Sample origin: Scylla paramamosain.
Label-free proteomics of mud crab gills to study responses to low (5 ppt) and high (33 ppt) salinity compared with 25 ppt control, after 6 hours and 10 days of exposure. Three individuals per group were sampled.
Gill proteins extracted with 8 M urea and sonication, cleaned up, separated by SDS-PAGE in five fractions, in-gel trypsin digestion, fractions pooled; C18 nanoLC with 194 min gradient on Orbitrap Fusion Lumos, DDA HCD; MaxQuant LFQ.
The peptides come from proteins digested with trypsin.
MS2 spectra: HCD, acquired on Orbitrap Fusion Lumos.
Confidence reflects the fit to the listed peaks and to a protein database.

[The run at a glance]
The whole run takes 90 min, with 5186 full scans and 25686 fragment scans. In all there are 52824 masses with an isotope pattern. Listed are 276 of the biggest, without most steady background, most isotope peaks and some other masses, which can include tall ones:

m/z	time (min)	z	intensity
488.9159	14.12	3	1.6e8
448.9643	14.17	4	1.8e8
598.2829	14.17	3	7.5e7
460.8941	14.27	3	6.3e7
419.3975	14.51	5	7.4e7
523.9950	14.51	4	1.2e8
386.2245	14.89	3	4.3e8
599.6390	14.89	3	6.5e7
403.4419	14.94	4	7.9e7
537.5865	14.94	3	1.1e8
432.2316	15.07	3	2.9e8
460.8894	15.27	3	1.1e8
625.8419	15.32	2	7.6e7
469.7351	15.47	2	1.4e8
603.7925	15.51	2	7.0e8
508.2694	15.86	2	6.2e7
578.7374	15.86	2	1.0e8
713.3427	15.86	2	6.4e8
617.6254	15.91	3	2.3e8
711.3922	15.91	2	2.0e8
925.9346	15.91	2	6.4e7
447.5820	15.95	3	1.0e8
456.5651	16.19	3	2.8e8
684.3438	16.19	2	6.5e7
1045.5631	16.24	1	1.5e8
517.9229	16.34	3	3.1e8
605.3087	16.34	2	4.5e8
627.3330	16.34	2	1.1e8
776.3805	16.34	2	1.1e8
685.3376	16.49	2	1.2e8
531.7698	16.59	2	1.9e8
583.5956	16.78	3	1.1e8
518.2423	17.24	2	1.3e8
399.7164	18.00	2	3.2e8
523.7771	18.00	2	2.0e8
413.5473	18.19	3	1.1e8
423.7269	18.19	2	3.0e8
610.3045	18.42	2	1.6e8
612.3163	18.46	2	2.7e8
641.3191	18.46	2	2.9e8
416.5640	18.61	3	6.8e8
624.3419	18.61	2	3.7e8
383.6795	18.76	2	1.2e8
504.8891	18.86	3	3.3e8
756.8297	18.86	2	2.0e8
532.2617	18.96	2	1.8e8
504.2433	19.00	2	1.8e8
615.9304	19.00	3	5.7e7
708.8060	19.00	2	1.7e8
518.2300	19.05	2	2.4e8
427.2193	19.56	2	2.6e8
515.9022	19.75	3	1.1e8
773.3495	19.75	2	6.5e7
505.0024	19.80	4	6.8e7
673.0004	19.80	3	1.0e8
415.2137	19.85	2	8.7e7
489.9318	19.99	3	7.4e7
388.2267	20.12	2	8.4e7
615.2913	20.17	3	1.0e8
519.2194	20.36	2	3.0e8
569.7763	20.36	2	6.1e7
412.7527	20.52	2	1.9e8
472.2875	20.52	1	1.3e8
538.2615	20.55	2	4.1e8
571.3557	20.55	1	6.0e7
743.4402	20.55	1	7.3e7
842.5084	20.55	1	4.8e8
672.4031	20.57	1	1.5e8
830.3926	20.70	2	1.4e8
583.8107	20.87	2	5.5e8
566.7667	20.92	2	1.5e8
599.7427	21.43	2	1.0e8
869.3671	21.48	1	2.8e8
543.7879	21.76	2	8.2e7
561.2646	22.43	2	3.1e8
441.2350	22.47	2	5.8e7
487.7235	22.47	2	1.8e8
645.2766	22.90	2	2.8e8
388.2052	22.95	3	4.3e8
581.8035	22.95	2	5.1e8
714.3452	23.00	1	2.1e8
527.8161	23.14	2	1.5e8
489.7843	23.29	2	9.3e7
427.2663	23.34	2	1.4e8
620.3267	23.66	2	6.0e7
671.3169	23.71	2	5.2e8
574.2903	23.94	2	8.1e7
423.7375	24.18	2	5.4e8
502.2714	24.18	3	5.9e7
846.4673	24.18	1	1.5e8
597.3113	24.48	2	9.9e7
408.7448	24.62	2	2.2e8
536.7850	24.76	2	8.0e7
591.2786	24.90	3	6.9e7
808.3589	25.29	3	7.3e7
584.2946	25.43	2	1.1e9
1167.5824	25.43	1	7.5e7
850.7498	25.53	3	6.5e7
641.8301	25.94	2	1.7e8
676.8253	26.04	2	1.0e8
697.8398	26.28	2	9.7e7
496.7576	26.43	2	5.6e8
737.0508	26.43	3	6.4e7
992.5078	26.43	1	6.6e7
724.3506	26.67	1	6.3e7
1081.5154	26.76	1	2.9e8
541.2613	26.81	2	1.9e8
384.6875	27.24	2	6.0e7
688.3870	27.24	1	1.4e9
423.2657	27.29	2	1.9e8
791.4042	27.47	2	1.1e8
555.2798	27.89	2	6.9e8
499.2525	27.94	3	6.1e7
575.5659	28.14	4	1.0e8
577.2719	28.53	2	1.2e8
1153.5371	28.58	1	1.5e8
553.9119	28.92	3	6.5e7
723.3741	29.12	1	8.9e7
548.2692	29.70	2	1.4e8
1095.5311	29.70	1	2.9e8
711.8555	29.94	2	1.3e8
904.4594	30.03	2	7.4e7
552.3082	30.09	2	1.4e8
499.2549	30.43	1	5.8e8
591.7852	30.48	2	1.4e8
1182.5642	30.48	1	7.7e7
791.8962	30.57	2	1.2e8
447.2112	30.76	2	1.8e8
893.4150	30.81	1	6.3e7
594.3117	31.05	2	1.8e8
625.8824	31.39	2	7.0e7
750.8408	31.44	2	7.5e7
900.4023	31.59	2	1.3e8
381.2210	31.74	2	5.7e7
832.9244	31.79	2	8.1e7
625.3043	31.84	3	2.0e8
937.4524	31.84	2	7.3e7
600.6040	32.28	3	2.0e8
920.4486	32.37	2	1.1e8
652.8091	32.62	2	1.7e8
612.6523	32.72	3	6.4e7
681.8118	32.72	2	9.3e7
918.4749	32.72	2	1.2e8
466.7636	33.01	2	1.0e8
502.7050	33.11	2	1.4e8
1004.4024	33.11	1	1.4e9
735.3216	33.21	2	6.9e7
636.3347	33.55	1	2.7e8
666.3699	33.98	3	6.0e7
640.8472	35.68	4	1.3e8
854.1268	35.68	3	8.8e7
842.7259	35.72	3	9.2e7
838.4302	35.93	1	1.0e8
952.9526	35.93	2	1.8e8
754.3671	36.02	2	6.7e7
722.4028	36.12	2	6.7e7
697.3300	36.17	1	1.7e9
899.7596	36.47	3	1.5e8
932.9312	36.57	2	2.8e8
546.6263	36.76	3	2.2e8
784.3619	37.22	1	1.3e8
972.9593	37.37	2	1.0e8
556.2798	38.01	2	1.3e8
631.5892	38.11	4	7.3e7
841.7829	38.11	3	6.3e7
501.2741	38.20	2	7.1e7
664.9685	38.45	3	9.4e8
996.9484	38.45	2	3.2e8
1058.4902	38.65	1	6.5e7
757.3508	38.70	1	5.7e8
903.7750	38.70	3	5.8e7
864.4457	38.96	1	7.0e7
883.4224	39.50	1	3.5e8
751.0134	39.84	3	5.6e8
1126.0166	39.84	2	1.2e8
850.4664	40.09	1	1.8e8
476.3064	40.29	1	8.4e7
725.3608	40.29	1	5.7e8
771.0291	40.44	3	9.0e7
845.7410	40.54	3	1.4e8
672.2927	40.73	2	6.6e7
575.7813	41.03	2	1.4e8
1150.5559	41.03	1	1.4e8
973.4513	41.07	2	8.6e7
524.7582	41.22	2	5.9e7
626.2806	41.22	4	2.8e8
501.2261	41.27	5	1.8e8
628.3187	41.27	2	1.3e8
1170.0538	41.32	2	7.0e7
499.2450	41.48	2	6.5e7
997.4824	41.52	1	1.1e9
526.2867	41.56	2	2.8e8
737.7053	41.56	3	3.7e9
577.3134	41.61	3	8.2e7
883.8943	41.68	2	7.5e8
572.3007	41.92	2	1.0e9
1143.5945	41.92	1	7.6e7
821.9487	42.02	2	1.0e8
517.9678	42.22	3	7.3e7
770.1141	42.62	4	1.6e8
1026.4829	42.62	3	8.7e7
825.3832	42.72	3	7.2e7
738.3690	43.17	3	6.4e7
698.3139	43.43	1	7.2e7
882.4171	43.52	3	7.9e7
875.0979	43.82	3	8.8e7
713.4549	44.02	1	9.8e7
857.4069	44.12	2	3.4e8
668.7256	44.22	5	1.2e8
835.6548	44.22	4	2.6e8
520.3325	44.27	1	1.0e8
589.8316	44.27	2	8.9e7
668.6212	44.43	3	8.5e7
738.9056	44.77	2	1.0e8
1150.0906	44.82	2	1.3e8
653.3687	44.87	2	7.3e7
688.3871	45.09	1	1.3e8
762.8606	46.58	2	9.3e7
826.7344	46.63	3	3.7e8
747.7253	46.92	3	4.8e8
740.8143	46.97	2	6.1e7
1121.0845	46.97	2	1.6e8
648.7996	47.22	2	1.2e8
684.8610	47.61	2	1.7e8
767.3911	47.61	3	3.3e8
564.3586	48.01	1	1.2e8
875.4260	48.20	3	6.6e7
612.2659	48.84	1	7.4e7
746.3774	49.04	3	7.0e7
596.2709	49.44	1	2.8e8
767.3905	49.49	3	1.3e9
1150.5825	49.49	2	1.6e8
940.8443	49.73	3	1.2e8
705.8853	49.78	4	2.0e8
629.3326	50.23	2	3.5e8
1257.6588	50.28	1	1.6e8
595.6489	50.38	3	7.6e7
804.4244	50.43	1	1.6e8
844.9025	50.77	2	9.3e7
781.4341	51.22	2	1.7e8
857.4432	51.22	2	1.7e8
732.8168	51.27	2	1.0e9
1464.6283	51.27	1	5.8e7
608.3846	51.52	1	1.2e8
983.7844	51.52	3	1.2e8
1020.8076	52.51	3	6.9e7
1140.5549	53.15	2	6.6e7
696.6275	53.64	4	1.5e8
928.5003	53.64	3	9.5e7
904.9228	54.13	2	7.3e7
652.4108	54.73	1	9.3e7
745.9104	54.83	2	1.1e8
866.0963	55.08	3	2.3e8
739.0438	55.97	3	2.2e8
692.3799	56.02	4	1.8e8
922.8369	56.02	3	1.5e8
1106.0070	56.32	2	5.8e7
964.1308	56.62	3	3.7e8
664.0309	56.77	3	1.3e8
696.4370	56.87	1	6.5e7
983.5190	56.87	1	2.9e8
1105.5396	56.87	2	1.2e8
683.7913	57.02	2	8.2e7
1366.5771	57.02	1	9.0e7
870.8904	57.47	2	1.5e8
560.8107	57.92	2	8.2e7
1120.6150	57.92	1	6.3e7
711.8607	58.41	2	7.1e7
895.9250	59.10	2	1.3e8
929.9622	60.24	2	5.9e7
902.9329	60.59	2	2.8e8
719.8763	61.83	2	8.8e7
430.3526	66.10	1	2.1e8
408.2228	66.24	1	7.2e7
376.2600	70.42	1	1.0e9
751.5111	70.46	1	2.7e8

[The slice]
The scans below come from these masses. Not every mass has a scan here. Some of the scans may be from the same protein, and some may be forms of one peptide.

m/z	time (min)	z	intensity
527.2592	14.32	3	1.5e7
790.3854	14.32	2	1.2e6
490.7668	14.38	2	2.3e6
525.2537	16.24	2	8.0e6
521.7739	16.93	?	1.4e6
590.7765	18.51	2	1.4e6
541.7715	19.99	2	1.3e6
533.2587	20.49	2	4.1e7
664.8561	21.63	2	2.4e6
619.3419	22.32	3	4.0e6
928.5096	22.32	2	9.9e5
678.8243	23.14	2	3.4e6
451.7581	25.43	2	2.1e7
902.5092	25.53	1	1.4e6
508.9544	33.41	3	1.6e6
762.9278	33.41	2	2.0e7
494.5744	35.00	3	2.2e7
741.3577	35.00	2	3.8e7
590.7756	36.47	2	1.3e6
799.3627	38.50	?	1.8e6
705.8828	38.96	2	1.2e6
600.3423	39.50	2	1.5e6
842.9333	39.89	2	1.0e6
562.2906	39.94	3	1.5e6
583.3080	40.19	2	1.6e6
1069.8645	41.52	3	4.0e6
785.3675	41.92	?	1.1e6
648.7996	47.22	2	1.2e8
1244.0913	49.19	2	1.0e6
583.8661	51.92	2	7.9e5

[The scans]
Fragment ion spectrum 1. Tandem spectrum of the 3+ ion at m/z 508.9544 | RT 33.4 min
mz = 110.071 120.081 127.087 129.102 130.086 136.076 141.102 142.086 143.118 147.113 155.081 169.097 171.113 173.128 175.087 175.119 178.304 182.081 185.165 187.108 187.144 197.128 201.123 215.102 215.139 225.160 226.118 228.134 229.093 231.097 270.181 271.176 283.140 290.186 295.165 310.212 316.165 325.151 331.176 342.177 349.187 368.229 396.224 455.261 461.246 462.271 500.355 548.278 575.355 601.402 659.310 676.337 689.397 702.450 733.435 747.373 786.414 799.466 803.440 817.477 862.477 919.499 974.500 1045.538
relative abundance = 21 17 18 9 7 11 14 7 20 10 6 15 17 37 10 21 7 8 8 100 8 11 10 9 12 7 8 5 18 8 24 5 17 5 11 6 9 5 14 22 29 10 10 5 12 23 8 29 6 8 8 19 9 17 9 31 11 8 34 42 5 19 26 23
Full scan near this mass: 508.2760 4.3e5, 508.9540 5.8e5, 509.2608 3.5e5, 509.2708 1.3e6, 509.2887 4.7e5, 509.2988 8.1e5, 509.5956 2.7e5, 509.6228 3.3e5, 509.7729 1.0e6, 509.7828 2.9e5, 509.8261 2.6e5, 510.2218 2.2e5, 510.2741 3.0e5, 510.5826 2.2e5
Proposed peptides:
* GLVIPAGGIAQSGQTR (prob. 99%)
Labelled peaks: 143.118 [a(2)], 171.113 [b(2)], 175.119 [y(1)], 226.118 [int. PAG], 228.134 [int. GGI], 270.181 [b(3)], 283.140 [int. PAGG], 310.212 [int. VIP], 396.224 [int. PAGGI], 461.246 [y(4)], 548.278 [y(5)], 659.310 [y(6)-NH3], 676.337 [y(6)], 747.373 [y(7)], 974.500 [y(10)], 1045.538 [y(11)]
Further peaks fit a co-eluting peptide: SLDTTVILR (2+), giving 201.123 [b(2)], 500.355 [y(4)], 601.402 [y(5)], 702.450 [y(6)], 817.477 [y(7)]

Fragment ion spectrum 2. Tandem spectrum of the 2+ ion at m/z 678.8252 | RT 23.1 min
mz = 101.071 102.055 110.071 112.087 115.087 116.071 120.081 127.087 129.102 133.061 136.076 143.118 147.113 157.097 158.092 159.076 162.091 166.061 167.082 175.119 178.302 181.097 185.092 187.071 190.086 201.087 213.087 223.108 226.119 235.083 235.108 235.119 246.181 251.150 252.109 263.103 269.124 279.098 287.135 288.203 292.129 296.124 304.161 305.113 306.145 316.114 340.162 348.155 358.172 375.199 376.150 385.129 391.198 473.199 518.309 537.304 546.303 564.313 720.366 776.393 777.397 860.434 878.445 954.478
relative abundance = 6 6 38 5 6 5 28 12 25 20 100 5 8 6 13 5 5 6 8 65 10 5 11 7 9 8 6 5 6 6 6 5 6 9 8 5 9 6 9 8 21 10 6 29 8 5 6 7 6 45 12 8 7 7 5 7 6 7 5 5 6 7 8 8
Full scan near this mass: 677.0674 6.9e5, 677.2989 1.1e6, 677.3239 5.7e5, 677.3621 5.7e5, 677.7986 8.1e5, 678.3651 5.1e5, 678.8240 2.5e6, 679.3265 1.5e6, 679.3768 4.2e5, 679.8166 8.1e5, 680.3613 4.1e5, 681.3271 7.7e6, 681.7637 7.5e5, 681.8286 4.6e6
Proposed peptides:
* KGFGGVTETPSYN (prob. 75%)
* something unlisted (prob. 25%)
Labelled peaks: 102.055 [imm(E)], 120.081 [imm(F)], 133.061 [y(1)], 136.076 [imm(Y)], 279.098 [y(2)-NH3], 296.124 [y(2)], 348.155 [int. PSY], 518.309 [a(6)], 546.303 [b(6)], 776.393 [b(8)]

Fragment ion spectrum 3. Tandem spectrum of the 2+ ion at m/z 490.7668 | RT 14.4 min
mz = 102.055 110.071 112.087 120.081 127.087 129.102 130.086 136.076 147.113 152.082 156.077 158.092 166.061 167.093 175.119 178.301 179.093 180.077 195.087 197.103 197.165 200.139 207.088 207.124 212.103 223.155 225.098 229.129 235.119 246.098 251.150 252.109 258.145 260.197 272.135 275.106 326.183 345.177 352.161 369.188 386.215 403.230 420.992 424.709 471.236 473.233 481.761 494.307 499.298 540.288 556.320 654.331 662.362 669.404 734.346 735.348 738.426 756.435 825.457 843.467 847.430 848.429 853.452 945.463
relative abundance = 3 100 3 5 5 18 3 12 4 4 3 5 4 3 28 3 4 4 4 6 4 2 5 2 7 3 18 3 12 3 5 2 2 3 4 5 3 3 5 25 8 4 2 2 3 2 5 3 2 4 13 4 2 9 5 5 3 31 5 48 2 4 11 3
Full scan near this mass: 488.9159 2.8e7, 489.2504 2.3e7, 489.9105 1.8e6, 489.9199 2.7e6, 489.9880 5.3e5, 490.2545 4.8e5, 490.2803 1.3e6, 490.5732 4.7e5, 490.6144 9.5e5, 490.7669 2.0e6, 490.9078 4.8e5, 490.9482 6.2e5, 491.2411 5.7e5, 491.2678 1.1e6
Proposed peptides:
* HSSLGLPNR (prob. 99%)
Labelled peaks: 110.071 [imm(H)], 112.087 [imm(R-NH3)], 158.092 [y(1)-NH3], 175.119 [y(1)], 197.103 [a(2)], 207.088 [b(2)-H2O], 212.103 [int. PN], 225.098 [b(2)], 258.145 [int. SLG], 272.135 [y(2)-NH3], 345.177 [int. SSLG], 369.188 [y(3)-NH3], 386.215 [y(3)], 481.761 [precursor-H2O^2+], 499.298 [y(4)], 556.320 [y(5)], 669.404 [y(6)], 738.426 [y(7)-H2O], 756.435 [y(7)], 825.457 [y(8)-H2O], 843.467 [y(8)]

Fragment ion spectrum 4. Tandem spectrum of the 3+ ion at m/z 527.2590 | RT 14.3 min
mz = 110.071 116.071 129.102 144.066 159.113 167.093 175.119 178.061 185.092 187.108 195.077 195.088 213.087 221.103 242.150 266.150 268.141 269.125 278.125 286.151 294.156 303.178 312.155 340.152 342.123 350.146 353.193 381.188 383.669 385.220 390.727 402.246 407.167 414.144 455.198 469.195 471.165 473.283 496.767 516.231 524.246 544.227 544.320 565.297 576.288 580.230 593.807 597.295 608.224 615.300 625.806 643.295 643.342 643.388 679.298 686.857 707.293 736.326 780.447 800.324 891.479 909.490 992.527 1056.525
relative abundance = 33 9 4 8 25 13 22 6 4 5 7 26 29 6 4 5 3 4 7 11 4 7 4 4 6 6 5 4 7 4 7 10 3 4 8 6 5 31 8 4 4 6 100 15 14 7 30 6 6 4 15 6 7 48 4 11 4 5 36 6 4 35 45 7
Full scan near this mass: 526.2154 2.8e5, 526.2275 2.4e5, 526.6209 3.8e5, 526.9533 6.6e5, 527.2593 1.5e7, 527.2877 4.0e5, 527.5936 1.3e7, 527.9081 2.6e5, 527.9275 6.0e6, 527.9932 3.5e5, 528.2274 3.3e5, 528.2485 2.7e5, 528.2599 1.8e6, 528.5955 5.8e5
Proposed peptides:
* [Acetyl]-TSVGHM[Oxidation]EHVAAVQR (prob. 99%)
Labelled peaks: 110.071 [imm(H)], 116.071 [a(1)], 144.066 [b(1)], 159.113 [int. SV-CO], 167.093 [int. GH-CO], 175.119 [y(1)], 187.108 [int. SV], 195.088 [int. GH], 213.087 [b(2)-H2O], 242.150 [int. VAA], 286.151 [y(2)-NH3], 294.156 [int. VGH], 303.178 [y(2)], 312.155 [b(3)-H2O], 342.123 [int. GHM[Oxidation]], 381.188 [int. SVGH], 385.220 [y(3)-NH3], 390.727 [y(7)^2+], 402.246 [y(3)], 414.144 [int. HM[Oxidation]E], 469.195 [b(8)^2+], 471.165 [int. GHM[Oxidation]E], 473.283 [y(4)], 524.246 [b(5)], 544.320 [y(5)], 565.297 [y(10)-CH4SO^2+], 593.807 [y(11)-CH4SO^2+], 597.295 [y(10)^2+], 625.806 [y(11)^2+], 643.388 [y(6)], 736.326 [b(7)-CH4SO], 780.447 [y(7)], 800.324 [b(7)], 891.479 [y(8)-H2O], 909.490 [y(8)], 992.527 [y(9)-CH4SO], 1056.525 [y(9)]

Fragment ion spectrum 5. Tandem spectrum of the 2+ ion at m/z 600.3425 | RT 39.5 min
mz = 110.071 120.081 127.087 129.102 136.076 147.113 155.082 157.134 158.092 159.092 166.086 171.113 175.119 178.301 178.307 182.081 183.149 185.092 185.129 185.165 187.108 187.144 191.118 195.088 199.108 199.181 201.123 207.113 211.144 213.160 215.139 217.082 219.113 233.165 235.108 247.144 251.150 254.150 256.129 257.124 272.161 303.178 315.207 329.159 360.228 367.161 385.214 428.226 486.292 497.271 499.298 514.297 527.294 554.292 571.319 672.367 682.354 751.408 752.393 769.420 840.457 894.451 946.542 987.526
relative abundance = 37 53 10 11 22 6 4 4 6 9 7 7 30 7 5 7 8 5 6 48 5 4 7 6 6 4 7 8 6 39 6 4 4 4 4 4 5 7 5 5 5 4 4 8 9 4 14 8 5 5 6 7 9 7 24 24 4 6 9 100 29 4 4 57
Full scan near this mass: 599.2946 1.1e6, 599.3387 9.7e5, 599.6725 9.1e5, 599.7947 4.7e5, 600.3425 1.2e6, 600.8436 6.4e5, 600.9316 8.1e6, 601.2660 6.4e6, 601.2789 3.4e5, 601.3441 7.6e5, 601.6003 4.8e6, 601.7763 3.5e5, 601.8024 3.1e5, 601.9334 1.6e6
Proposed peptides:
* LVFAPTGPLER (prob. 99%)
Labelled peaks: 120.081 [imm(F)], 127.087 [int. GP-CO], 155.082 [int. GP], 158.092 [y(1)-NH3], 171.113 [int. PT-CO], 175.119 [y(1)], 183.149 [int. PL-CO], 185.165 [a(2)], 191.118 [int. FA-CO], 199.108 [int. PT], 211.144 [int. PL], 213.160 [b(2)], 219.113 [int. FA], 247.144 [int. VF], 256.129 [int. PTG], 360.228 [b(3)], 385.214 [y(7)^2+], 497.271 [y(4)-NH3], 514.297 [y(4)], 554.292 [y(5)-NH3], 571.319 [y(5)], 672.367 [y(6)], 751.408 [y(7)-H2O], 752.393 [y(7)-NH3], 769.420 [y(7)], 840.457 [y(8)], 987.526 [y(9)]

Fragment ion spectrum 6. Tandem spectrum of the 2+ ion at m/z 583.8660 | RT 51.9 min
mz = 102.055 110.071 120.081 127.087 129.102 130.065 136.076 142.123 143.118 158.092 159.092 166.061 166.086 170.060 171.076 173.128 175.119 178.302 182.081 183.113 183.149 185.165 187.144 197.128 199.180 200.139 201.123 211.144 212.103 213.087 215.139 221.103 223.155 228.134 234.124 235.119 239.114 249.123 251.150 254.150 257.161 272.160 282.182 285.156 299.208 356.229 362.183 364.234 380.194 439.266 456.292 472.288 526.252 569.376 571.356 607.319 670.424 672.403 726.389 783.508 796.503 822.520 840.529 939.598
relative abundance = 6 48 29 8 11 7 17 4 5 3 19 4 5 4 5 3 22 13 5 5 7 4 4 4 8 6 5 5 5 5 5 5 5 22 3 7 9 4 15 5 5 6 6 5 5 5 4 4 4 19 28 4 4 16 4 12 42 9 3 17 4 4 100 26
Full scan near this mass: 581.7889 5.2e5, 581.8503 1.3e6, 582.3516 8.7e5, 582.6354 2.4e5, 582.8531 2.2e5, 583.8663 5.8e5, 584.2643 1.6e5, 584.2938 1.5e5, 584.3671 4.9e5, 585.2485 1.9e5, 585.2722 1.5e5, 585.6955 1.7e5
Proposed peptides:
* GGIVGLTLPLAR (prob. 99%)
Labelled peaks: 158.092 [y(1)-NH3], 175.119 [y(1)], 183.149 [int. LP-CO], 187.144 [int. LT-CO], 197.128 [int. LT-H2O], 200.139 [a(3)], 211.144 [int. LP], 215.139 [int. LT], 228.134 [b(3)], 254.150 [int. GLT-H2O], 272.160 [int. GLT], 282.182 [int. PLA], 439.266 [y(4)-NH3], 456.292 [y(4)], 569.376 [y(5)], 670.424 [y(6)], 783.508 [y(7)], 822.520 [y(8)-H2O], 840.529 [y(8)], 939.598 [y(9)]

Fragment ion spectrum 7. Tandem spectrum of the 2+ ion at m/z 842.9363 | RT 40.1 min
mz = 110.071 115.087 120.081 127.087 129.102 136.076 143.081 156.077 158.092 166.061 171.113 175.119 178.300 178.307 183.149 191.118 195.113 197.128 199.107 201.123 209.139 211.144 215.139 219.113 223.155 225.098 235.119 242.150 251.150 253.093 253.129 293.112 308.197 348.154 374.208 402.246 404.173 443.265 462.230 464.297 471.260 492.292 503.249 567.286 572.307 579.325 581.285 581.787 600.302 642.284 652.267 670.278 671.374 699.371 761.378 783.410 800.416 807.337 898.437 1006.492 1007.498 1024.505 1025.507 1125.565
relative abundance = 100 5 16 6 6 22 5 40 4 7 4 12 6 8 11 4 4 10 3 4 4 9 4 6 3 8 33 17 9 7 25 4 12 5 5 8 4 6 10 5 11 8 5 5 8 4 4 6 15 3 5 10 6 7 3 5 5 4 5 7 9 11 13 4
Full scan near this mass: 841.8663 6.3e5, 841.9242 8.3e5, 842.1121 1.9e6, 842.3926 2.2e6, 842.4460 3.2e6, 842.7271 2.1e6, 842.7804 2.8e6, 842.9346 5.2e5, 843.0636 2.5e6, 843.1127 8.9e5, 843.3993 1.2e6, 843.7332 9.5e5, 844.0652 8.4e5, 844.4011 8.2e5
Proposed peptides:
* FAEIVNLHLADGTER (prob. 99%)
Labelled peaks: 110.071 [imm(H)], 120.081 [imm(F)], 158.092 [y(1)-NH3], 175.119 [y(1)], 191.118 [a(2)], 219.113 [b(2)], 348.154 [b(3)], 462.230 [y(4)], 761.378 [y(7)], 898.437 [y(8)], 1125.565 [y(10)]

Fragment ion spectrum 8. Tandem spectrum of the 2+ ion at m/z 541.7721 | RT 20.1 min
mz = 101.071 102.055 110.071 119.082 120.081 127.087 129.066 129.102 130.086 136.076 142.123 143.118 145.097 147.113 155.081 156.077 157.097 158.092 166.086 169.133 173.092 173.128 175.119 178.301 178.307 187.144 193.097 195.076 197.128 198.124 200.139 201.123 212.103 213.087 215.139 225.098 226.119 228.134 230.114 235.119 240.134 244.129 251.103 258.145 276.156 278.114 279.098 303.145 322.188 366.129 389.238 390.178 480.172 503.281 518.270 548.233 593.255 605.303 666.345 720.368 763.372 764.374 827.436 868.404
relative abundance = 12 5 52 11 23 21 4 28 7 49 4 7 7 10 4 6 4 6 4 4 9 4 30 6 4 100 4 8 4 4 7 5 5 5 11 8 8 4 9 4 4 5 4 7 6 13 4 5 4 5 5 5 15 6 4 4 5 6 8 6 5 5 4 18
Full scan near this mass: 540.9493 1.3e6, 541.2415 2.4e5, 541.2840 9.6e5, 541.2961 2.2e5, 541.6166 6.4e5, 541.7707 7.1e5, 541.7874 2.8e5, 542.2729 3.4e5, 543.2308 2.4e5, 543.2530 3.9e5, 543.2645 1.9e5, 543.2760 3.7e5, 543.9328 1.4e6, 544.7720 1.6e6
Proposed peptides:
* QPHGYPLDR (prob. 85%)
* something unlisted (prob. 15%)
Labelled peaks: 101.071 [a(1)], 110.071 [imm(H)], 136.076 [imm(Y)], 158.092 [y(1)-NH3], 175.119 [y(1)], 198.124 [a(2)], 226.119 [b(2)], 720.368 [y(6)]

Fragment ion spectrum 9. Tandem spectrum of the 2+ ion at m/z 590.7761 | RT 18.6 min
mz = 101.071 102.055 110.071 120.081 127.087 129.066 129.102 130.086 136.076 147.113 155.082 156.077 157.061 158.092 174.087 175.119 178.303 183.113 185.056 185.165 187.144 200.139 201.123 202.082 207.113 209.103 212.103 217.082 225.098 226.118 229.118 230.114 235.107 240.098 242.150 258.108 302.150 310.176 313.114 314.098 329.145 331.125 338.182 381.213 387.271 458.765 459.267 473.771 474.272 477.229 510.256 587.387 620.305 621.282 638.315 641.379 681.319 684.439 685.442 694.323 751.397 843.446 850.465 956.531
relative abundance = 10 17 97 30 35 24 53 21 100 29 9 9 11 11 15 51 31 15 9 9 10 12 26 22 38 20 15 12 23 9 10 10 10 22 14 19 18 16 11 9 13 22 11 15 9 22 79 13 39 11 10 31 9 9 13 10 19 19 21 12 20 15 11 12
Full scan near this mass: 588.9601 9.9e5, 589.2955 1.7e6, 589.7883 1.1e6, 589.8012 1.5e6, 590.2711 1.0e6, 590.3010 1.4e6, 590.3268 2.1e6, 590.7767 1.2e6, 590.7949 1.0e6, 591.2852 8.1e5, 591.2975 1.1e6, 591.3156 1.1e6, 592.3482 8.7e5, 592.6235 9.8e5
Proposed peptides:
* EQLEGFSQDK (prob. 90%)
Labelled peaks: 101.071 [imm(Q)], 102.055 [a(1)], 120.081 [imm(F)], 129.102 [y(1)-H2O], 130.086 [y(1)-NH3], 147.113 [y(1)], 230.114 [a(2)], 240.098 [b(2)-H2O], 258.108 [b(2)], 477.229 [y(4)], 681.319 [y(6)]

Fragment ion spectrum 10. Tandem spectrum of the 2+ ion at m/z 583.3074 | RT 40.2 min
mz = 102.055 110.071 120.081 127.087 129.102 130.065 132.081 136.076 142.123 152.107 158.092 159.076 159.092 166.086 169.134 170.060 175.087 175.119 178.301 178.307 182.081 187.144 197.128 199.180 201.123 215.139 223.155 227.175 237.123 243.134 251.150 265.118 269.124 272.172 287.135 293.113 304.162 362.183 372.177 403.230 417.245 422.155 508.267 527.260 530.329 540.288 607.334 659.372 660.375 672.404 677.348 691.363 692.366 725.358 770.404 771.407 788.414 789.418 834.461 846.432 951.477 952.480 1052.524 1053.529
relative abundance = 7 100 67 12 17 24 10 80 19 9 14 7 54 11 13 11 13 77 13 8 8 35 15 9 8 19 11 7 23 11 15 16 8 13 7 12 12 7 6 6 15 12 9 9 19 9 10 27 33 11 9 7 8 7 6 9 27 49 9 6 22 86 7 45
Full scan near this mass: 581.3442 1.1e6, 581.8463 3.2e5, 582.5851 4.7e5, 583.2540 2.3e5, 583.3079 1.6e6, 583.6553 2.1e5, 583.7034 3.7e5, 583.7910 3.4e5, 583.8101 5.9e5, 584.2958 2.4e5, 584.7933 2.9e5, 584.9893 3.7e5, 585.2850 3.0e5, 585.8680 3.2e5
Proposed peptides:
* LTYEELLER (prob. 99%)
Labelled peaks: 102.055 [imm(E)], 136.076 [imm(Y)], 158.092 [y(1)-NH3], 175.119 [y(1)], 187.144 [a(2)], 197.128 [b(2)-H2O], 215.139 [b(2)], 287.135 [y(2)-NH3], 304.162 [y(2)], 372.177 [int. EEL], 417.245 [y(3)], 422.155 [int. YEE], 530.329 [y(4)], 659.372 [y(5)], 770.404 [y(6)-H2O], 788.414 [y(6)], 951.477 [y(7)], 1052.524 [y(8)]

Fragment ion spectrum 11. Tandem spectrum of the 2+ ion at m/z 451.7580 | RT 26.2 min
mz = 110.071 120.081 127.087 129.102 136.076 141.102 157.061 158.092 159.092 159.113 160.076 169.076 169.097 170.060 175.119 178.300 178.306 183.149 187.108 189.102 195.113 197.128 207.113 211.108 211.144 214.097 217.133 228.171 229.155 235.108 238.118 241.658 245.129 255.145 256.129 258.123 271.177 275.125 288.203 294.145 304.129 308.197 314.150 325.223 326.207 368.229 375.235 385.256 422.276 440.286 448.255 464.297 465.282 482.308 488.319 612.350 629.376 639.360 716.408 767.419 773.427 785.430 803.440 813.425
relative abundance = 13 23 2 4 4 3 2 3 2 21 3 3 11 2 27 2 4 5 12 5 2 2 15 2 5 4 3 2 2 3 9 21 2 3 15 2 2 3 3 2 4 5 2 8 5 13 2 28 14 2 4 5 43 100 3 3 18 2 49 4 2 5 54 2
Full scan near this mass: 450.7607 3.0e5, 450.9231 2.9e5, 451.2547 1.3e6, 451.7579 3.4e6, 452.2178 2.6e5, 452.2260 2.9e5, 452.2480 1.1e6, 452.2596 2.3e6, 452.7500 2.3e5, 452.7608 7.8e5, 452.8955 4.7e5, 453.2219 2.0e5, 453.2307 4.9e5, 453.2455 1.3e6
Proposed peptides:
* VSSFPPIR (prob. 99%)
Labelled peaks: 120.081 [imm(F)], 158.092 [y(1)-NH3], 159.113 [a(2)], 169.097 [b(2)-H2O], 175.119 [y(1)], 183.149 [int. PI-CO], 187.108 [b(2)], 195.113 [int. PP], 207.113 [int. SF-CO], 211.144 [int. PI], 217.133 [int. FP-CO], 235.108 [int. SF], 241.658 [y(4)^2+], 245.129 [int. FP], 256.129 [b(3)-H2O], 271.177 [y(2)-NH3], 288.203 [y(2)], 308.197 [int. PPI], 368.229 [y(3)-NH3], 385.256 [y(3)], 464.297 [y(4)-H2O], 465.282 [y(4)-NH3], 482.308 [y(4)], 612.350 [y(5)-NH3], 629.376 [y(5)], 716.408 [y(6)], 785.430 [y(7)-H2O], 803.440 [y(7)]

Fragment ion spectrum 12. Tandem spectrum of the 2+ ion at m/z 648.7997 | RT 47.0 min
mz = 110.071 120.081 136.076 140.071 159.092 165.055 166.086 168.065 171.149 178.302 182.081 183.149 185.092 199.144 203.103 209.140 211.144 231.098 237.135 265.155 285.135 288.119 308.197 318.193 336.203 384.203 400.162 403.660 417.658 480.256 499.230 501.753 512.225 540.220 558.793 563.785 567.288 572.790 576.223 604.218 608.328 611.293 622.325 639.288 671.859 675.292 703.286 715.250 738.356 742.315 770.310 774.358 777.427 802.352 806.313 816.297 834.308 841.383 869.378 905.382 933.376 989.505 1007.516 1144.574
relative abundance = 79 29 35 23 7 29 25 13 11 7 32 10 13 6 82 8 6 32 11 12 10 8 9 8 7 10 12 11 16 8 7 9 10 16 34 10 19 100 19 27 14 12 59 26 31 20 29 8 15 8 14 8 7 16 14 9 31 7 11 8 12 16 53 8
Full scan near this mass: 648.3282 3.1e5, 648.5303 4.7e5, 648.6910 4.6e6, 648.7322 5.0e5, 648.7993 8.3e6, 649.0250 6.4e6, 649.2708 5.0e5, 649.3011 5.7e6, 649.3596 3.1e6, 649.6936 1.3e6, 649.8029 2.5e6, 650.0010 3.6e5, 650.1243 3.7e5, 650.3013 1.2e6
Proposed peptides:
* TEGM[Oxidation]DFHVVVF (prob. 80%)
* something unlisted (prob. 20%)
Labelled peaks: 110.071 [imm(H)], 120.081 [imm(F)], 166.086 [y(1)], 203.103 [a(2)], 231.098 [b(2)], 265.155 [y(2)], 288.119 [b(3)], 336.203 [int. HVV], 384.203 [int. FHV], 400.162 [int. DFH], 417.658 [b(7)^2+], 499.230 [int. DFHV], 770.310 [b(7)-CH4SO], 806.313 [a(7)], 816.297 [b(7)-H2O], 834.308 [b(7)], 869.378 [b(8)-CH4SO], 905.382 [a(8)], 933.376 [b(8)]

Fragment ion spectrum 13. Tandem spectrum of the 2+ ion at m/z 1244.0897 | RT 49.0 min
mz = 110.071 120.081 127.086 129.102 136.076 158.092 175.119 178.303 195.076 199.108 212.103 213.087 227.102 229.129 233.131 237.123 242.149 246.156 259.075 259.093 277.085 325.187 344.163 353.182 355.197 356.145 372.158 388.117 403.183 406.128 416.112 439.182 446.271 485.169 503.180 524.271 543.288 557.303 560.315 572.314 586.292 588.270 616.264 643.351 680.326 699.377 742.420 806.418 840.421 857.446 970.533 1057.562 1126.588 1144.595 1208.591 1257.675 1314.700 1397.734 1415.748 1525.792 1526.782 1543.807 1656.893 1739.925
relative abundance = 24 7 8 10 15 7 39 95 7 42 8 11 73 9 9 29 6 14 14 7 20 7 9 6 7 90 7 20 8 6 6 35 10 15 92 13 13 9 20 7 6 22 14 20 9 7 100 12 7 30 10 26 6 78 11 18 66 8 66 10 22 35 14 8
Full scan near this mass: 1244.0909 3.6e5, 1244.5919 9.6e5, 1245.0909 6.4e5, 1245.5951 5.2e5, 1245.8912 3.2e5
Proposed peptides:
* TYPEEM[Oxidation]IQTGISSIDVM[Oxidation]NSIAR (prob. 90%)
Labelled peaks: 136.076 [imm(Y)], 158.092 [y(1)-NH3], 175.119 [y(1)], 229.129 [y(2)-NH3], 237.123 [a(2)], 246.156 [y(2)], 344.163 [b(3)-H2O], 446.271 [y(4)], 543.288 [y(5)-NH3], 560.315 [y(5)], 643.351 [y(6)-CH4SO], 742.420 [y(7)-CH4SO], 806.418 [y(7)], 857.446 [y(8)-CH4SO], 970.533 [y(9)-CH4SO], 1057.562 [y(10)-CH4SO], 1144.595 [y(11)-CH4SO], 1208.591 [y(11)], 1257.675 [y(12)-CH4SO], 1314.700 [y(13)-CH4SO], 1415.748 [y(14)-CH4SO], 1543.807 [y(15)-CH4SO], 1656.893 [y(16)-CH4SO]

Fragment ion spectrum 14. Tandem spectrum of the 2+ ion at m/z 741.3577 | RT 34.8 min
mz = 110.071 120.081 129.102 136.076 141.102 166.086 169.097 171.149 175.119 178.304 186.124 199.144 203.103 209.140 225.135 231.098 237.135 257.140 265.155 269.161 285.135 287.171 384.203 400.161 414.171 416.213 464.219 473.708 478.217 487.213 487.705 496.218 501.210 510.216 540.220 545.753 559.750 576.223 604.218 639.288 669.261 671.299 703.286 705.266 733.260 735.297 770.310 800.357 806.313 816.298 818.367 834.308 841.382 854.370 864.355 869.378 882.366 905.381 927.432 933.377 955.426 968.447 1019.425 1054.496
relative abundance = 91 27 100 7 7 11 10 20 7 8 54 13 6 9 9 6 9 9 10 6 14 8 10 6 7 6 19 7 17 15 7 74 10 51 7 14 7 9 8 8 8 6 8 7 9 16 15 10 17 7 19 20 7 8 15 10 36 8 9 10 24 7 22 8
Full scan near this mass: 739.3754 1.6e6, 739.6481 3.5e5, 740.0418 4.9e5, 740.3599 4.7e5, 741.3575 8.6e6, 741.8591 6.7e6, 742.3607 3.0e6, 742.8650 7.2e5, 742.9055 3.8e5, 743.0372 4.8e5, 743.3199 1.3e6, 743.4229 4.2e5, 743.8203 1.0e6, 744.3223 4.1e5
Proposed peptides:
* GKTEGM[Oxidation]DFHVVVF (prob. 99%)
Labelled peaks: 110.071 [imm(H)], 120.081 [imm(F)], 166.086 [y(1)], 169.097 [b(2)-NH3], 186.124 [b(2)], 265.155 [y(2)], 269.161 [b(3)-H2O], 287.171 [b(3)], 384.203 [int. FHV], 400.161 [int. DFH], 416.213 [b(4)], 501.210 [b(9)-H2O^2+], 510.216 [b(9)^2+], 559.750 [b(10)^2+], 671.299 [b(7)-CH4SO], 735.297 [b(7)], 818.367 [b(8)-CH4SO], 854.370 [a(8)], 864.355 [b(8)-H2O], 882.366 [b(8)], 955.426 [b(9)-CH4SO], 1019.425 [b(9)], 1054.496 [b(10)-CH4SO]

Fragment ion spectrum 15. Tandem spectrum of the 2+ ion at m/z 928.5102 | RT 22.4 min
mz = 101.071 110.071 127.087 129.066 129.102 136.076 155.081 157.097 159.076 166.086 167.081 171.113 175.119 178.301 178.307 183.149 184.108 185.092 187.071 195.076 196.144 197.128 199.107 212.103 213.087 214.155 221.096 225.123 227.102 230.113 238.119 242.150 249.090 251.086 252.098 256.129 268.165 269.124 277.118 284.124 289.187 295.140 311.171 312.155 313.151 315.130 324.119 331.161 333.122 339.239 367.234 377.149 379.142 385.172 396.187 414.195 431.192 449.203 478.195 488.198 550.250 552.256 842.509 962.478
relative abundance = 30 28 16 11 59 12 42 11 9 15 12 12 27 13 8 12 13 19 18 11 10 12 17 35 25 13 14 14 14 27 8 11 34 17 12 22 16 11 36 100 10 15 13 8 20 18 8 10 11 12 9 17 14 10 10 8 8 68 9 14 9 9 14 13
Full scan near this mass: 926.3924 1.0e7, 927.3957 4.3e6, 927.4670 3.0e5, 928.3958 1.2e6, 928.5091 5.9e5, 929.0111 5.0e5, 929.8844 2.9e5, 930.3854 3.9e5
Proposed peptides:
* QLSAKPIGVPTSSDSVAAK (prob. 45%)
* something unlisted (prob. 55%)
Labelled peaks: 101.071 [a(1)], 129.102 [y(1)-H2O], 214.155 [a(2)], 225.123 [b(2)-NH3], 242.150 [b(2)], 289.187 [y(3)], 311.171 [b(3)-H2O], 312.155 [b(3)-NH3], 962.478 [y(10)]

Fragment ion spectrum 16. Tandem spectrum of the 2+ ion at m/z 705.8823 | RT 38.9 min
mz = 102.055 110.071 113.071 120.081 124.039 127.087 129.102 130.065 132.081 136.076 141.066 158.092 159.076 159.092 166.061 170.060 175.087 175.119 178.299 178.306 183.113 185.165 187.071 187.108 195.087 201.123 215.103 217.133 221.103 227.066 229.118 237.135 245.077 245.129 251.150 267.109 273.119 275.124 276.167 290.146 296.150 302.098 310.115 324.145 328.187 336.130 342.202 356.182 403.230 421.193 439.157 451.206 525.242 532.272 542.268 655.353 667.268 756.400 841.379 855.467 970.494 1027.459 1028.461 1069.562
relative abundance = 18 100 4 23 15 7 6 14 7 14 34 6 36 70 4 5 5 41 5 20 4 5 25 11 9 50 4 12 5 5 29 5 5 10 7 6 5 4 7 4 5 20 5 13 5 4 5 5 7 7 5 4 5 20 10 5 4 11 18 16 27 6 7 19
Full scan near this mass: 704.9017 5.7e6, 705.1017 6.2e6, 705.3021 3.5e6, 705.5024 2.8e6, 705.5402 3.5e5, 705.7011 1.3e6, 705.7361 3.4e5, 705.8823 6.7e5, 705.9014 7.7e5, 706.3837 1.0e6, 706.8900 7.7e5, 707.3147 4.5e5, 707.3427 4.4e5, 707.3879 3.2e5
Proposed peptides:
* DLLVDVTIHETR (prob. 99%)
Labelled peaks: 102.055 [imm(E)], 110.071 [imm(H)], 158.092 [y(1)-NH3], 175.119 [y(1)], 201.123 [a(2)], 229.118 [b(2)], 276.167 [y(2)], 328.187 [int. LVD], 342.202 [b(3)], 525.242 [y(4)-NH3], 542.268 [y(4)], 855.467 [y(7)], 970.494 [y(8)], 1069.562 [y(9)]

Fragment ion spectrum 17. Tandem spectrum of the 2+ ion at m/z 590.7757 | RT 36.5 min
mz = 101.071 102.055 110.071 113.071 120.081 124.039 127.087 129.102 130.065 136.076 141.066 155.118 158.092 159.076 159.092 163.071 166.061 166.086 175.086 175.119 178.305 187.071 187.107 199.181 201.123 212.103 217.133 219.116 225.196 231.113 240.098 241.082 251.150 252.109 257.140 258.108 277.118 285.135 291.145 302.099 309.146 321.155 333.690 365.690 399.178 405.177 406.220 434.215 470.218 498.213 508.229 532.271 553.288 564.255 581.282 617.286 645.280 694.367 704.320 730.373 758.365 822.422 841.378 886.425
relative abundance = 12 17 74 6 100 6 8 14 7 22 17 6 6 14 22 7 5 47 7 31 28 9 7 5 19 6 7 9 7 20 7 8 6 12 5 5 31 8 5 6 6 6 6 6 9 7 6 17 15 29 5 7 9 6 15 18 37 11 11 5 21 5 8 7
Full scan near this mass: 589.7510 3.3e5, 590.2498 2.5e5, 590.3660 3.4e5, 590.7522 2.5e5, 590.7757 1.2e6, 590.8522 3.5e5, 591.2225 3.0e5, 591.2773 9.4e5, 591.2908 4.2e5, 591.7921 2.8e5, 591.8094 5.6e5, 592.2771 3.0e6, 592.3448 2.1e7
Proposed peptides:
* M[Oxidation]VNHFLQEF (prob. 98%)
Labelled peaks: 101.071 [imm(Q)], 102.055 [imm(E)], 110.071 [imm(H)], 120.081 [imm(F)], 166.086 [y(1)], 219.116 [a(2)], 240.098 [int. QE-H2O], 252.109 [int. NH], 257.140 [int. HF-CO], 258.108 [int. QE], 277.118 [y(2)-H2O], 285.135 [int. HF], 399.178 [int. NHF], 405.177 [y(3)-H2O], 434.215 [b(4)-CH4SO], 470.218 [a(4)], 498.213 [b(4)], 581.282 [b(5)-CH4SO], 617.286 [a(5)], 645.280 [b(5)], 694.367 [b(6)-CH4SO], 730.373 [a(6)], 758.365 [b(6)], 822.422 [b(7)-CH4SO], 886.425 [b(7)]

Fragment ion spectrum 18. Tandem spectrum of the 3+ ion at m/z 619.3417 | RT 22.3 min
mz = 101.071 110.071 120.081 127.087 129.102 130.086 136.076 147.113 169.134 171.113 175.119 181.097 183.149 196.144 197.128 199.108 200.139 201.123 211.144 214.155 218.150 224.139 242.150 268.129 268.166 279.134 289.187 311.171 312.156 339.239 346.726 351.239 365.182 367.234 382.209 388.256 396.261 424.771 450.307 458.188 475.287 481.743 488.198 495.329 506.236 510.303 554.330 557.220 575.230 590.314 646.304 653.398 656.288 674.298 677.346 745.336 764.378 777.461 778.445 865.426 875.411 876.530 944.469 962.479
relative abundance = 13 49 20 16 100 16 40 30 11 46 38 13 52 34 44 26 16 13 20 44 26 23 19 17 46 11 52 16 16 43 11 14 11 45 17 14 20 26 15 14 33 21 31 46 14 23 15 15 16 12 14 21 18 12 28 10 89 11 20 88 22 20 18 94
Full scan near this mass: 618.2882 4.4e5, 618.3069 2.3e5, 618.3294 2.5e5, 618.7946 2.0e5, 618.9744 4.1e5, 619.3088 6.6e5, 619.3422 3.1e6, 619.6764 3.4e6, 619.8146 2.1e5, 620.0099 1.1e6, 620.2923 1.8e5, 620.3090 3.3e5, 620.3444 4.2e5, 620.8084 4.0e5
Proposed peptides:
* QLSAKPIGVPTSSDSVAAK (prob. 99%)
Labelled peaks: 101.071 [a(1)], 129.102 [y(1)-H2O], 130.086 [y(1)-NH3], 147.113 [y(1)], 169.134 [int. VP-CO], 171.113 [int. IG], 181.097 [int. PT-H2O], 183.149 [int. PI-CO], 197.128 [int. VP], 199.108 [int. PT], 200.139 [y(2)-H2O], 201.123 [y(2)-NH3], 211.144 [int. PI], 214.155 [a(2)], 218.150 [y(2)], 224.139 [b(2)-H2O], 242.150 [b(2)], 268.166 [int. PIG], 289.187 [y(3)], 311.171 [b(3)-H2O], 312.156 [b(3)-NH3], 339.239 [int. KPI], 367.234 [int. PIGV], 382.209 [b(4)-H2O], 388.256 [y(4)], 396.261 [int. KPIG], 475.287 [y(5)], 481.743 [y(10)^2+], 488.198 [int. PTSSD], 510.303 [b(5)-H2O], 575.230 [int. PTSSDS], 590.314 [y(6)], 677.346 [y(7)], 764.378 [y(8)], 777.461 [b(8)-H2O], 778.445 [b(8)-NH3], 865.426 [y(9)], 876.530 [b(9)-H2O], 944.469 [y(10)-H2O], 962.479 [y(10)]

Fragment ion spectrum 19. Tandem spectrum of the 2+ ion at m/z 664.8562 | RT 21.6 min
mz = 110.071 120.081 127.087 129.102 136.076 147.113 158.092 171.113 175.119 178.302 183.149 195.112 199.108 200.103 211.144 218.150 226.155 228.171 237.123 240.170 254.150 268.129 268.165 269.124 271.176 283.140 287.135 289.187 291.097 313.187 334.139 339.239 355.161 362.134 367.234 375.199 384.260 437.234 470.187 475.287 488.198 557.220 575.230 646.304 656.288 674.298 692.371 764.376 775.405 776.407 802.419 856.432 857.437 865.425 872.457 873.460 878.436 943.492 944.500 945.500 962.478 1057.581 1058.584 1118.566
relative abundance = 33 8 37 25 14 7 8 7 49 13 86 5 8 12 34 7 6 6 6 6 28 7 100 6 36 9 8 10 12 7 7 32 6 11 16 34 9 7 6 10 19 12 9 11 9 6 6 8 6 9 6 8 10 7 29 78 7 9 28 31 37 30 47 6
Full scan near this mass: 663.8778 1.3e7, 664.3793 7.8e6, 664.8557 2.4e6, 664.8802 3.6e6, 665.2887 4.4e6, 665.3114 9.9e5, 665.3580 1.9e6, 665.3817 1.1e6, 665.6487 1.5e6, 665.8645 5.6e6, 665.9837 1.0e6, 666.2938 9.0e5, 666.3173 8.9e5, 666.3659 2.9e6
Compared with scan 18, the neutral mass is about 527.31 Da lighter. The peaks in common include scan 18's y(1), y(2), y(3), y(5), y(8), y(9) and y(10).
Proposed peptides:
* PIGVPTSSDSVAAK (prob. 99%)
Labelled peaks: 129.102 [y(1)-H2O], 147.113 [y(1)], 183.149 [a(2)], 211.144 [b(2)], 218.150 [y(2)], 240.170 [a(3)], 254.150 [int. GVP], 268.165 [b(3)], 271.176 [y(3)-H2O], 289.187 [y(3)], 339.239 [a(4)], 367.234 [b(4)], 475.287 [y(5)], 488.198 [int. PTSSD], 575.230 [int. PTSSDS], 764.376 [y(8)], 865.425 [y(9)], 962.478 [y(10)], 1118.566 [y(12)]

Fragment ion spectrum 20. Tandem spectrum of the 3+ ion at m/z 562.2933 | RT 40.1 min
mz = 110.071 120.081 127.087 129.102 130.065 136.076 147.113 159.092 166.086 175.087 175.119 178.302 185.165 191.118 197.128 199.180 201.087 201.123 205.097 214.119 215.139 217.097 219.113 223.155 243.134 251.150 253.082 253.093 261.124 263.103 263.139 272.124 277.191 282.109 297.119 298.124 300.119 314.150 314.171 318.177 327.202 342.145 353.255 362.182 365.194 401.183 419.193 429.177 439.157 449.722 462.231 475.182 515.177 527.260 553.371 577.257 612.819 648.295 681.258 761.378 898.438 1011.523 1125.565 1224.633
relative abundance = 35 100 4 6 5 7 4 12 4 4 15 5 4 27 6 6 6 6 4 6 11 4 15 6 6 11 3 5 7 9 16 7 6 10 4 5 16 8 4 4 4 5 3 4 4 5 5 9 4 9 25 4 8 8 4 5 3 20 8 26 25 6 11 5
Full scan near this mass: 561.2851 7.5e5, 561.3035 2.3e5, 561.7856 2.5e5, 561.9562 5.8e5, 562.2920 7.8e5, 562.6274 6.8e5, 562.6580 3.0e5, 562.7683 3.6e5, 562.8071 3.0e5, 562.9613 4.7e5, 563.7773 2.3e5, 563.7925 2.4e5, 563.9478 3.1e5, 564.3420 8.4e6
The same neutral mass as scan 7, at another charge and at about the same time. Recurring here: that scan's b(2), y(1), y(4), y(7), y(8) and y(10).
Proposed peptides:
* FAEIVNLHLADGTER (prob. 99%)
Labelled peaks: 110.071 [imm(H)], 120.081 [imm(F)], 175.119 [y(1)], 191.118 [a(2)], 201.087 [int. AE], 214.119 [int. VN], 215.139 [int. EI-CO], 219.113 [b(2)], 223.155 [int. LH-CO], 243.134 [int. EI], 251.150 [int. LH], 314.171 [int. AEI], 327.202 [int. IVN], 365.194 [int. NLH], 449.722 [y(8)^2+], 462.231 [y(4)], 577.257 [y(5)], 612.819 [y(11)^2+], 648.295 [y(6)], 761.378 [y(7)], 898.438 [y(8)], 1011.523 [y(9)], 1125.565 [y(10)], 1224.633 [y(11)]

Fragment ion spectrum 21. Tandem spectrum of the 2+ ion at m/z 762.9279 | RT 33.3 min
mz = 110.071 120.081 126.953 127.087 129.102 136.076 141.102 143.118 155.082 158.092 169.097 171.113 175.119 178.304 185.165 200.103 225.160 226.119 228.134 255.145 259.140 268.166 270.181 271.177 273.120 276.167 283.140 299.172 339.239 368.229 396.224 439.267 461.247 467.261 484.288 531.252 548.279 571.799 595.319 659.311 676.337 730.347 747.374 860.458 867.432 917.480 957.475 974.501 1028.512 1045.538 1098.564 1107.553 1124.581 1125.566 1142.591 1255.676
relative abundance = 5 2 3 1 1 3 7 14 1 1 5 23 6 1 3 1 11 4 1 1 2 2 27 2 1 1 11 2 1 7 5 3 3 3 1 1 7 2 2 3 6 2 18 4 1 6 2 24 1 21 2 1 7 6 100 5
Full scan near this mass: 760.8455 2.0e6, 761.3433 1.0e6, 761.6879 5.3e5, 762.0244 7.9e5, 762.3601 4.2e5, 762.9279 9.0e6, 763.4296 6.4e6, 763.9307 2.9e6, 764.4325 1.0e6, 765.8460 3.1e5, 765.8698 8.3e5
Same neutral mass as scan 1, at another charge and at about the same time. Recurring here: that scan's b(3), y(1), y(4), y(5), y(6), y(7), y(10) and y(11).
Proposed peptides:
* GLVIPAGGIAQSGQTR (prob. 99%)
Labelled peaks: 141.102 [int. PA-CO], 143.118 [a(2)], 158.092 [y(1)-NH3], 169.097 [int. PA], 171.113 [b(2)], 175.119 [y(1)], 200.103 [int. AQ], 226.119 [int. PAG], 228.134 [int. GGI], 259.140 [y(2)-NH3], 270.181 [b(3)], 273.120 [int. QSG], 276.167 [y(2)], 283.140 [int. PAGG], 299.172 [int. AGGI], 396.224 [int. PAGGI], 461.247 [y(4)], 467.261 [int. PAGGIA], 531.252 [y(5)-NH3], 548.279 [y(5)], 571.799 [y(12)^2+], 659.311 [y(6)-NH3], 676.337 [y(6)], 730.347 [y(7)-NH3], 747.374 [y(7)], 860.458 [y(8)], 917.480 [y(9)], 957.475 [y(10)-NH3], 974.501 [y(10)], 1028.512 [y(11)-NH3], 1045.538 [y(11)], 1124.581 [y(12)-H2O], 1125.566 [y(12)-NH3], 1142.591 [y(12)], 1255.676 [y(13)]

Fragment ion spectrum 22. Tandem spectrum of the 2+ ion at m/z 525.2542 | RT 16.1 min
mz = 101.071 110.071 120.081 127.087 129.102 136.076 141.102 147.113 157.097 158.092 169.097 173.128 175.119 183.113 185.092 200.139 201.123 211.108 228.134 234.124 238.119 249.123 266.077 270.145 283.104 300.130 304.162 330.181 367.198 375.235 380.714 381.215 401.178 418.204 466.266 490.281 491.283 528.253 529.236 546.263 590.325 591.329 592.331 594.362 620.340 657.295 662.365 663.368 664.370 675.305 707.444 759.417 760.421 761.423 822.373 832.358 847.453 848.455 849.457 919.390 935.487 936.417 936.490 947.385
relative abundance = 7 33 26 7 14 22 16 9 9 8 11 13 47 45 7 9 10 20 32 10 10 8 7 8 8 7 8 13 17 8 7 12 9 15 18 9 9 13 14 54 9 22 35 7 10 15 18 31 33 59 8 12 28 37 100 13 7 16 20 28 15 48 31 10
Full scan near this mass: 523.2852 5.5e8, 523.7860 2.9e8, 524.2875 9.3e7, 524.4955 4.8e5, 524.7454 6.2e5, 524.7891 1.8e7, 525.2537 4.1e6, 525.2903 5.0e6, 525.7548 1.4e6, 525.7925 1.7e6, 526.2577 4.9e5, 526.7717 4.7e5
Proposed peptides:
* LNFEQNER (prob. 99%)
Labelled peaks: 101.071 [imm(Q)], 120.081 [imm(F)], 158.092 [y(1)-NH3], 175.119 [y(1)], 200.139 [a(2)], 211.108 [b(2)-NH3], 228.134 [b(2)], 304.162 [y(2)], 401.178 [y(3)-NH3], 418.204 [y(3)], 528.253 [y(4)-H2O], 529.236 [y(4)-NH3], 546.263 [y(4)], 657.295 [y(5)-H2O], 675.305 [y(5)], 822.373 [y(6)], 919.390 [y(7)-NH3], 936.417 [y(7)]

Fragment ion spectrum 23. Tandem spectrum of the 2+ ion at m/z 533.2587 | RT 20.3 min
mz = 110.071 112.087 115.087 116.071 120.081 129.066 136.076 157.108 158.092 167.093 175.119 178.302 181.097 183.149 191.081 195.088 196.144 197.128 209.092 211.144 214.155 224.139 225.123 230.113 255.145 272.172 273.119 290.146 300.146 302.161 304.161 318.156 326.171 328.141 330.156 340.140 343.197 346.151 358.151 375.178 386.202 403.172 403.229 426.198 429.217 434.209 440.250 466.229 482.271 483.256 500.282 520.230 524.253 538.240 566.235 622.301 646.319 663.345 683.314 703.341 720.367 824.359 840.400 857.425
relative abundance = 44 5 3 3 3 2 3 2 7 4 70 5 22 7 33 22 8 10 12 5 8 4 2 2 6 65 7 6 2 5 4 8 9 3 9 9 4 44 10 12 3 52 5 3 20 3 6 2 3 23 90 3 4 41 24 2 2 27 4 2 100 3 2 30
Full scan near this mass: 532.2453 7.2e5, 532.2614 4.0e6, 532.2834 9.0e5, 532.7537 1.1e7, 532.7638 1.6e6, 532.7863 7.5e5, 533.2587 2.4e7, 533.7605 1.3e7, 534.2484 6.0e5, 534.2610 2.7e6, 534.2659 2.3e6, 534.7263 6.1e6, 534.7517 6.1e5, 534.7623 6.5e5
Compared with scan 8, the neutral mass is about 17.03 Da lighter. The peaks in common include that scan's y(1) and y(6). Shifted by that mass: that scan's b(2) to 209.092.
Proposed peptides:
* [Gln->pyro-Glu]-QPHGYPLDR (prob. 99%)
Labelled peaks: 110.071 [imm(H)], 112.087 [imm(R-NH3)], 136.076 [imm(Y)], 157.108 [y(1)-H2O], 158.092 [y(1)-NH3], 167.093 [int. HG-CO], 175.119 [y(1)], 181.097 [a(2)], 183.149 [int. PL-CO], 191.081 [b(2)-H2O], 195.088 [int. HG], 209.092 [b(2)], 211.144 [int. PL], 273.119 [y(2)-NH3], 290.146 [y(2)], 318.156 [a(3)], 326.171 [int. PLD], 328.141 [b(3)-H2O], 346.151 [b(3)], 358.151 [int. HGY], 375.178 [a(4)], 386.202 [y(3)-NH3], 403.172 [b(4)], 403.229 [y(3)], 429.217 [y(7)^2+], 482.271 [y(4)-H2O], 483.256 [y(4)-NH3], 500.282 [y(4)], 524.253 [precursor-H2O^2+], 538.240 [a(5)], 566.235 [b(5)], 646.319 [y(5)-NH3], 663.345 [y(5)], 703.341 [y(6)-NH3], 720.367 [y(6)], 840.400 [y(7)-NH3], 857.425 [y(7)]

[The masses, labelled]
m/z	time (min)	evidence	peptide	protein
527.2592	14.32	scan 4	[Acetyl]-TSVGHM[Oxidation]EHVAAVQR	Vacuolar proton pump subunit B (A0A168SAB3)
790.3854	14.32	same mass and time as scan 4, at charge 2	[Acetyl]-TSVGHM[Oxidation]EHVAAVQR	Vacuolar proton pump subunit B (A0A168SAB3)
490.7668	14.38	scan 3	HSSLGLPNR	Hemocyanin subunit 1 (A0A0U1ZVT9)
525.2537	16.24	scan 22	LNFEQNER	Uncharacterized protein (A0AAW0U1C5)
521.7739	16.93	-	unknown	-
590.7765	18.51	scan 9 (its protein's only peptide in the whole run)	EQLEGFSQDK	Thymosin beta (A0AAW0U5T2) (rests on one peptide)
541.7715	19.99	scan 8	QPHGYPLDR	Hemocyanin subunit 1 (A0A0U1ZVT9)
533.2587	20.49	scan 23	[Gln->pyro-Glu]-QPHGYPLDR	Hemocyanin subunit 1 (A0A0U1ZVT9)
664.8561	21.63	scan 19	PIGVPTSSDSVAAK	Uncharacterized protein (A0AAW0U1C5)
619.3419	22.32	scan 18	QLSAKPIGVPTSSDSVAAK	Uncharacterized protein (A0AAW0U1C5)
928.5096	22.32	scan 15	QLSAKPIGVPTSSDSVAAK (only a guess)	Uncharacterized protein (A0AAW0U1C5), if the peptide is right
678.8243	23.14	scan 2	KGFGGVTETPSYN (uncertain)	Uncharacterized protein (A0AAW0U1C5), if the peptide is right
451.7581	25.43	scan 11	VSSFPPIR	Uncharacterized protein (A0AAW0U1C5)
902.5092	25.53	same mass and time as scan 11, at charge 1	VSSFPPIR	Uncharacterized protein (A0AAW0U1C5)
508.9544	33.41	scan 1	GLVIPAGGIAQSGQTR	Uncharacterized protein (A0AAW0U1C5)
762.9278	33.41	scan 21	GLVIPAGGIAQSGQTR	Uncharacterized protein (A0AAW0U1C5)
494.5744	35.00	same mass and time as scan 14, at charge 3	GKTEGM[Oxidation]DFHVVVF	Hemocyanin subunit 1 (A0A0U1ZVT9)
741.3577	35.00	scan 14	GKTEGM[Oxidation]DFHVVVF	Hemocyanin subunit 1 (A0A0U1ZVT9)
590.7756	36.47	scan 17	M[Oxidation]VNHFLQEF	Heat shock 70 kDa protein cognate 4 (A0AAW0SHK9)
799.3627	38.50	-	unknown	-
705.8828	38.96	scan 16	DLLVDVTIHETR	Inter-alpha-trypsin inhibitor heavy chain H3 (A0AAW0UCZ1)
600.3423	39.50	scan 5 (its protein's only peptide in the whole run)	LVFAPTGPLER	Cytosol aminopeptidase domain-containing protein (A0AAW0UFT0) (rests on one peptide)
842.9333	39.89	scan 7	FAEIVNLHLADGTER	Vacuolar proton pump subunit B (A0A168SAB3)
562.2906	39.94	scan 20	FAEIVNLHLADGTER	Vacuolar proton pump subunit B (A0A168SAB3)
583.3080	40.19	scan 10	LTYEELLER	Inter-alpha-trypsin inhibitor heavy chain H3 (A0AAW0UCZ1)
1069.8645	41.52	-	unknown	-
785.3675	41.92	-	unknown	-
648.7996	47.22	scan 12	TEGM[Oxidation]DFHVVVF (uncertain)	Hemocyanin subunit 1 (A0A0U1ZVT9), if the peptide is right
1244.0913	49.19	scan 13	TYPEEM[Oxidation]IQTGISSIDVM[Oxidation]NSIAR	Vacuolar proton pump subunit B (A0A168SAB3)
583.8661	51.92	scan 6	GGIVGLTLPLAR	3-hydroxyacyl-CoA dehydrogenase type-2 (A0AAW0SXV7)

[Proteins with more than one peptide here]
- Scans 1, 11, 18, 19, 21 and 22: 5 peptides of Uncharacterized protein (O3P69_006805, A0AAW0U1C5). These scans cover residues 72-79, 154-161, 198-213 and 236-254 of its 298 residues. Scans 2 and 15 may belong here too.
- Scans 3, 8, 14 and 23: 3 peptides of Hemocyanin subunit 1 (A0A0U1ZVT9). These scans cover residues 582-590, 596-608 and 641-649 of its 676 residues. Scan 12 may belong here too.
- Scans 4, 7, 13 and 20: 3 peptides of Vacuolar proton pump subunit B (O3P69_012362, A0A168SAB3). These scans cover residues 2-15, 46-60 and 142-163 of its 489 residues.
- Scans 10 and 16: 2 peptides of Inter-alpha-trypsin inhibitor heavy chain H3 (O3P69_003721, A0AAW0UCZ1). These scans cover residues 169-177 and 196-207 of its 737 residues.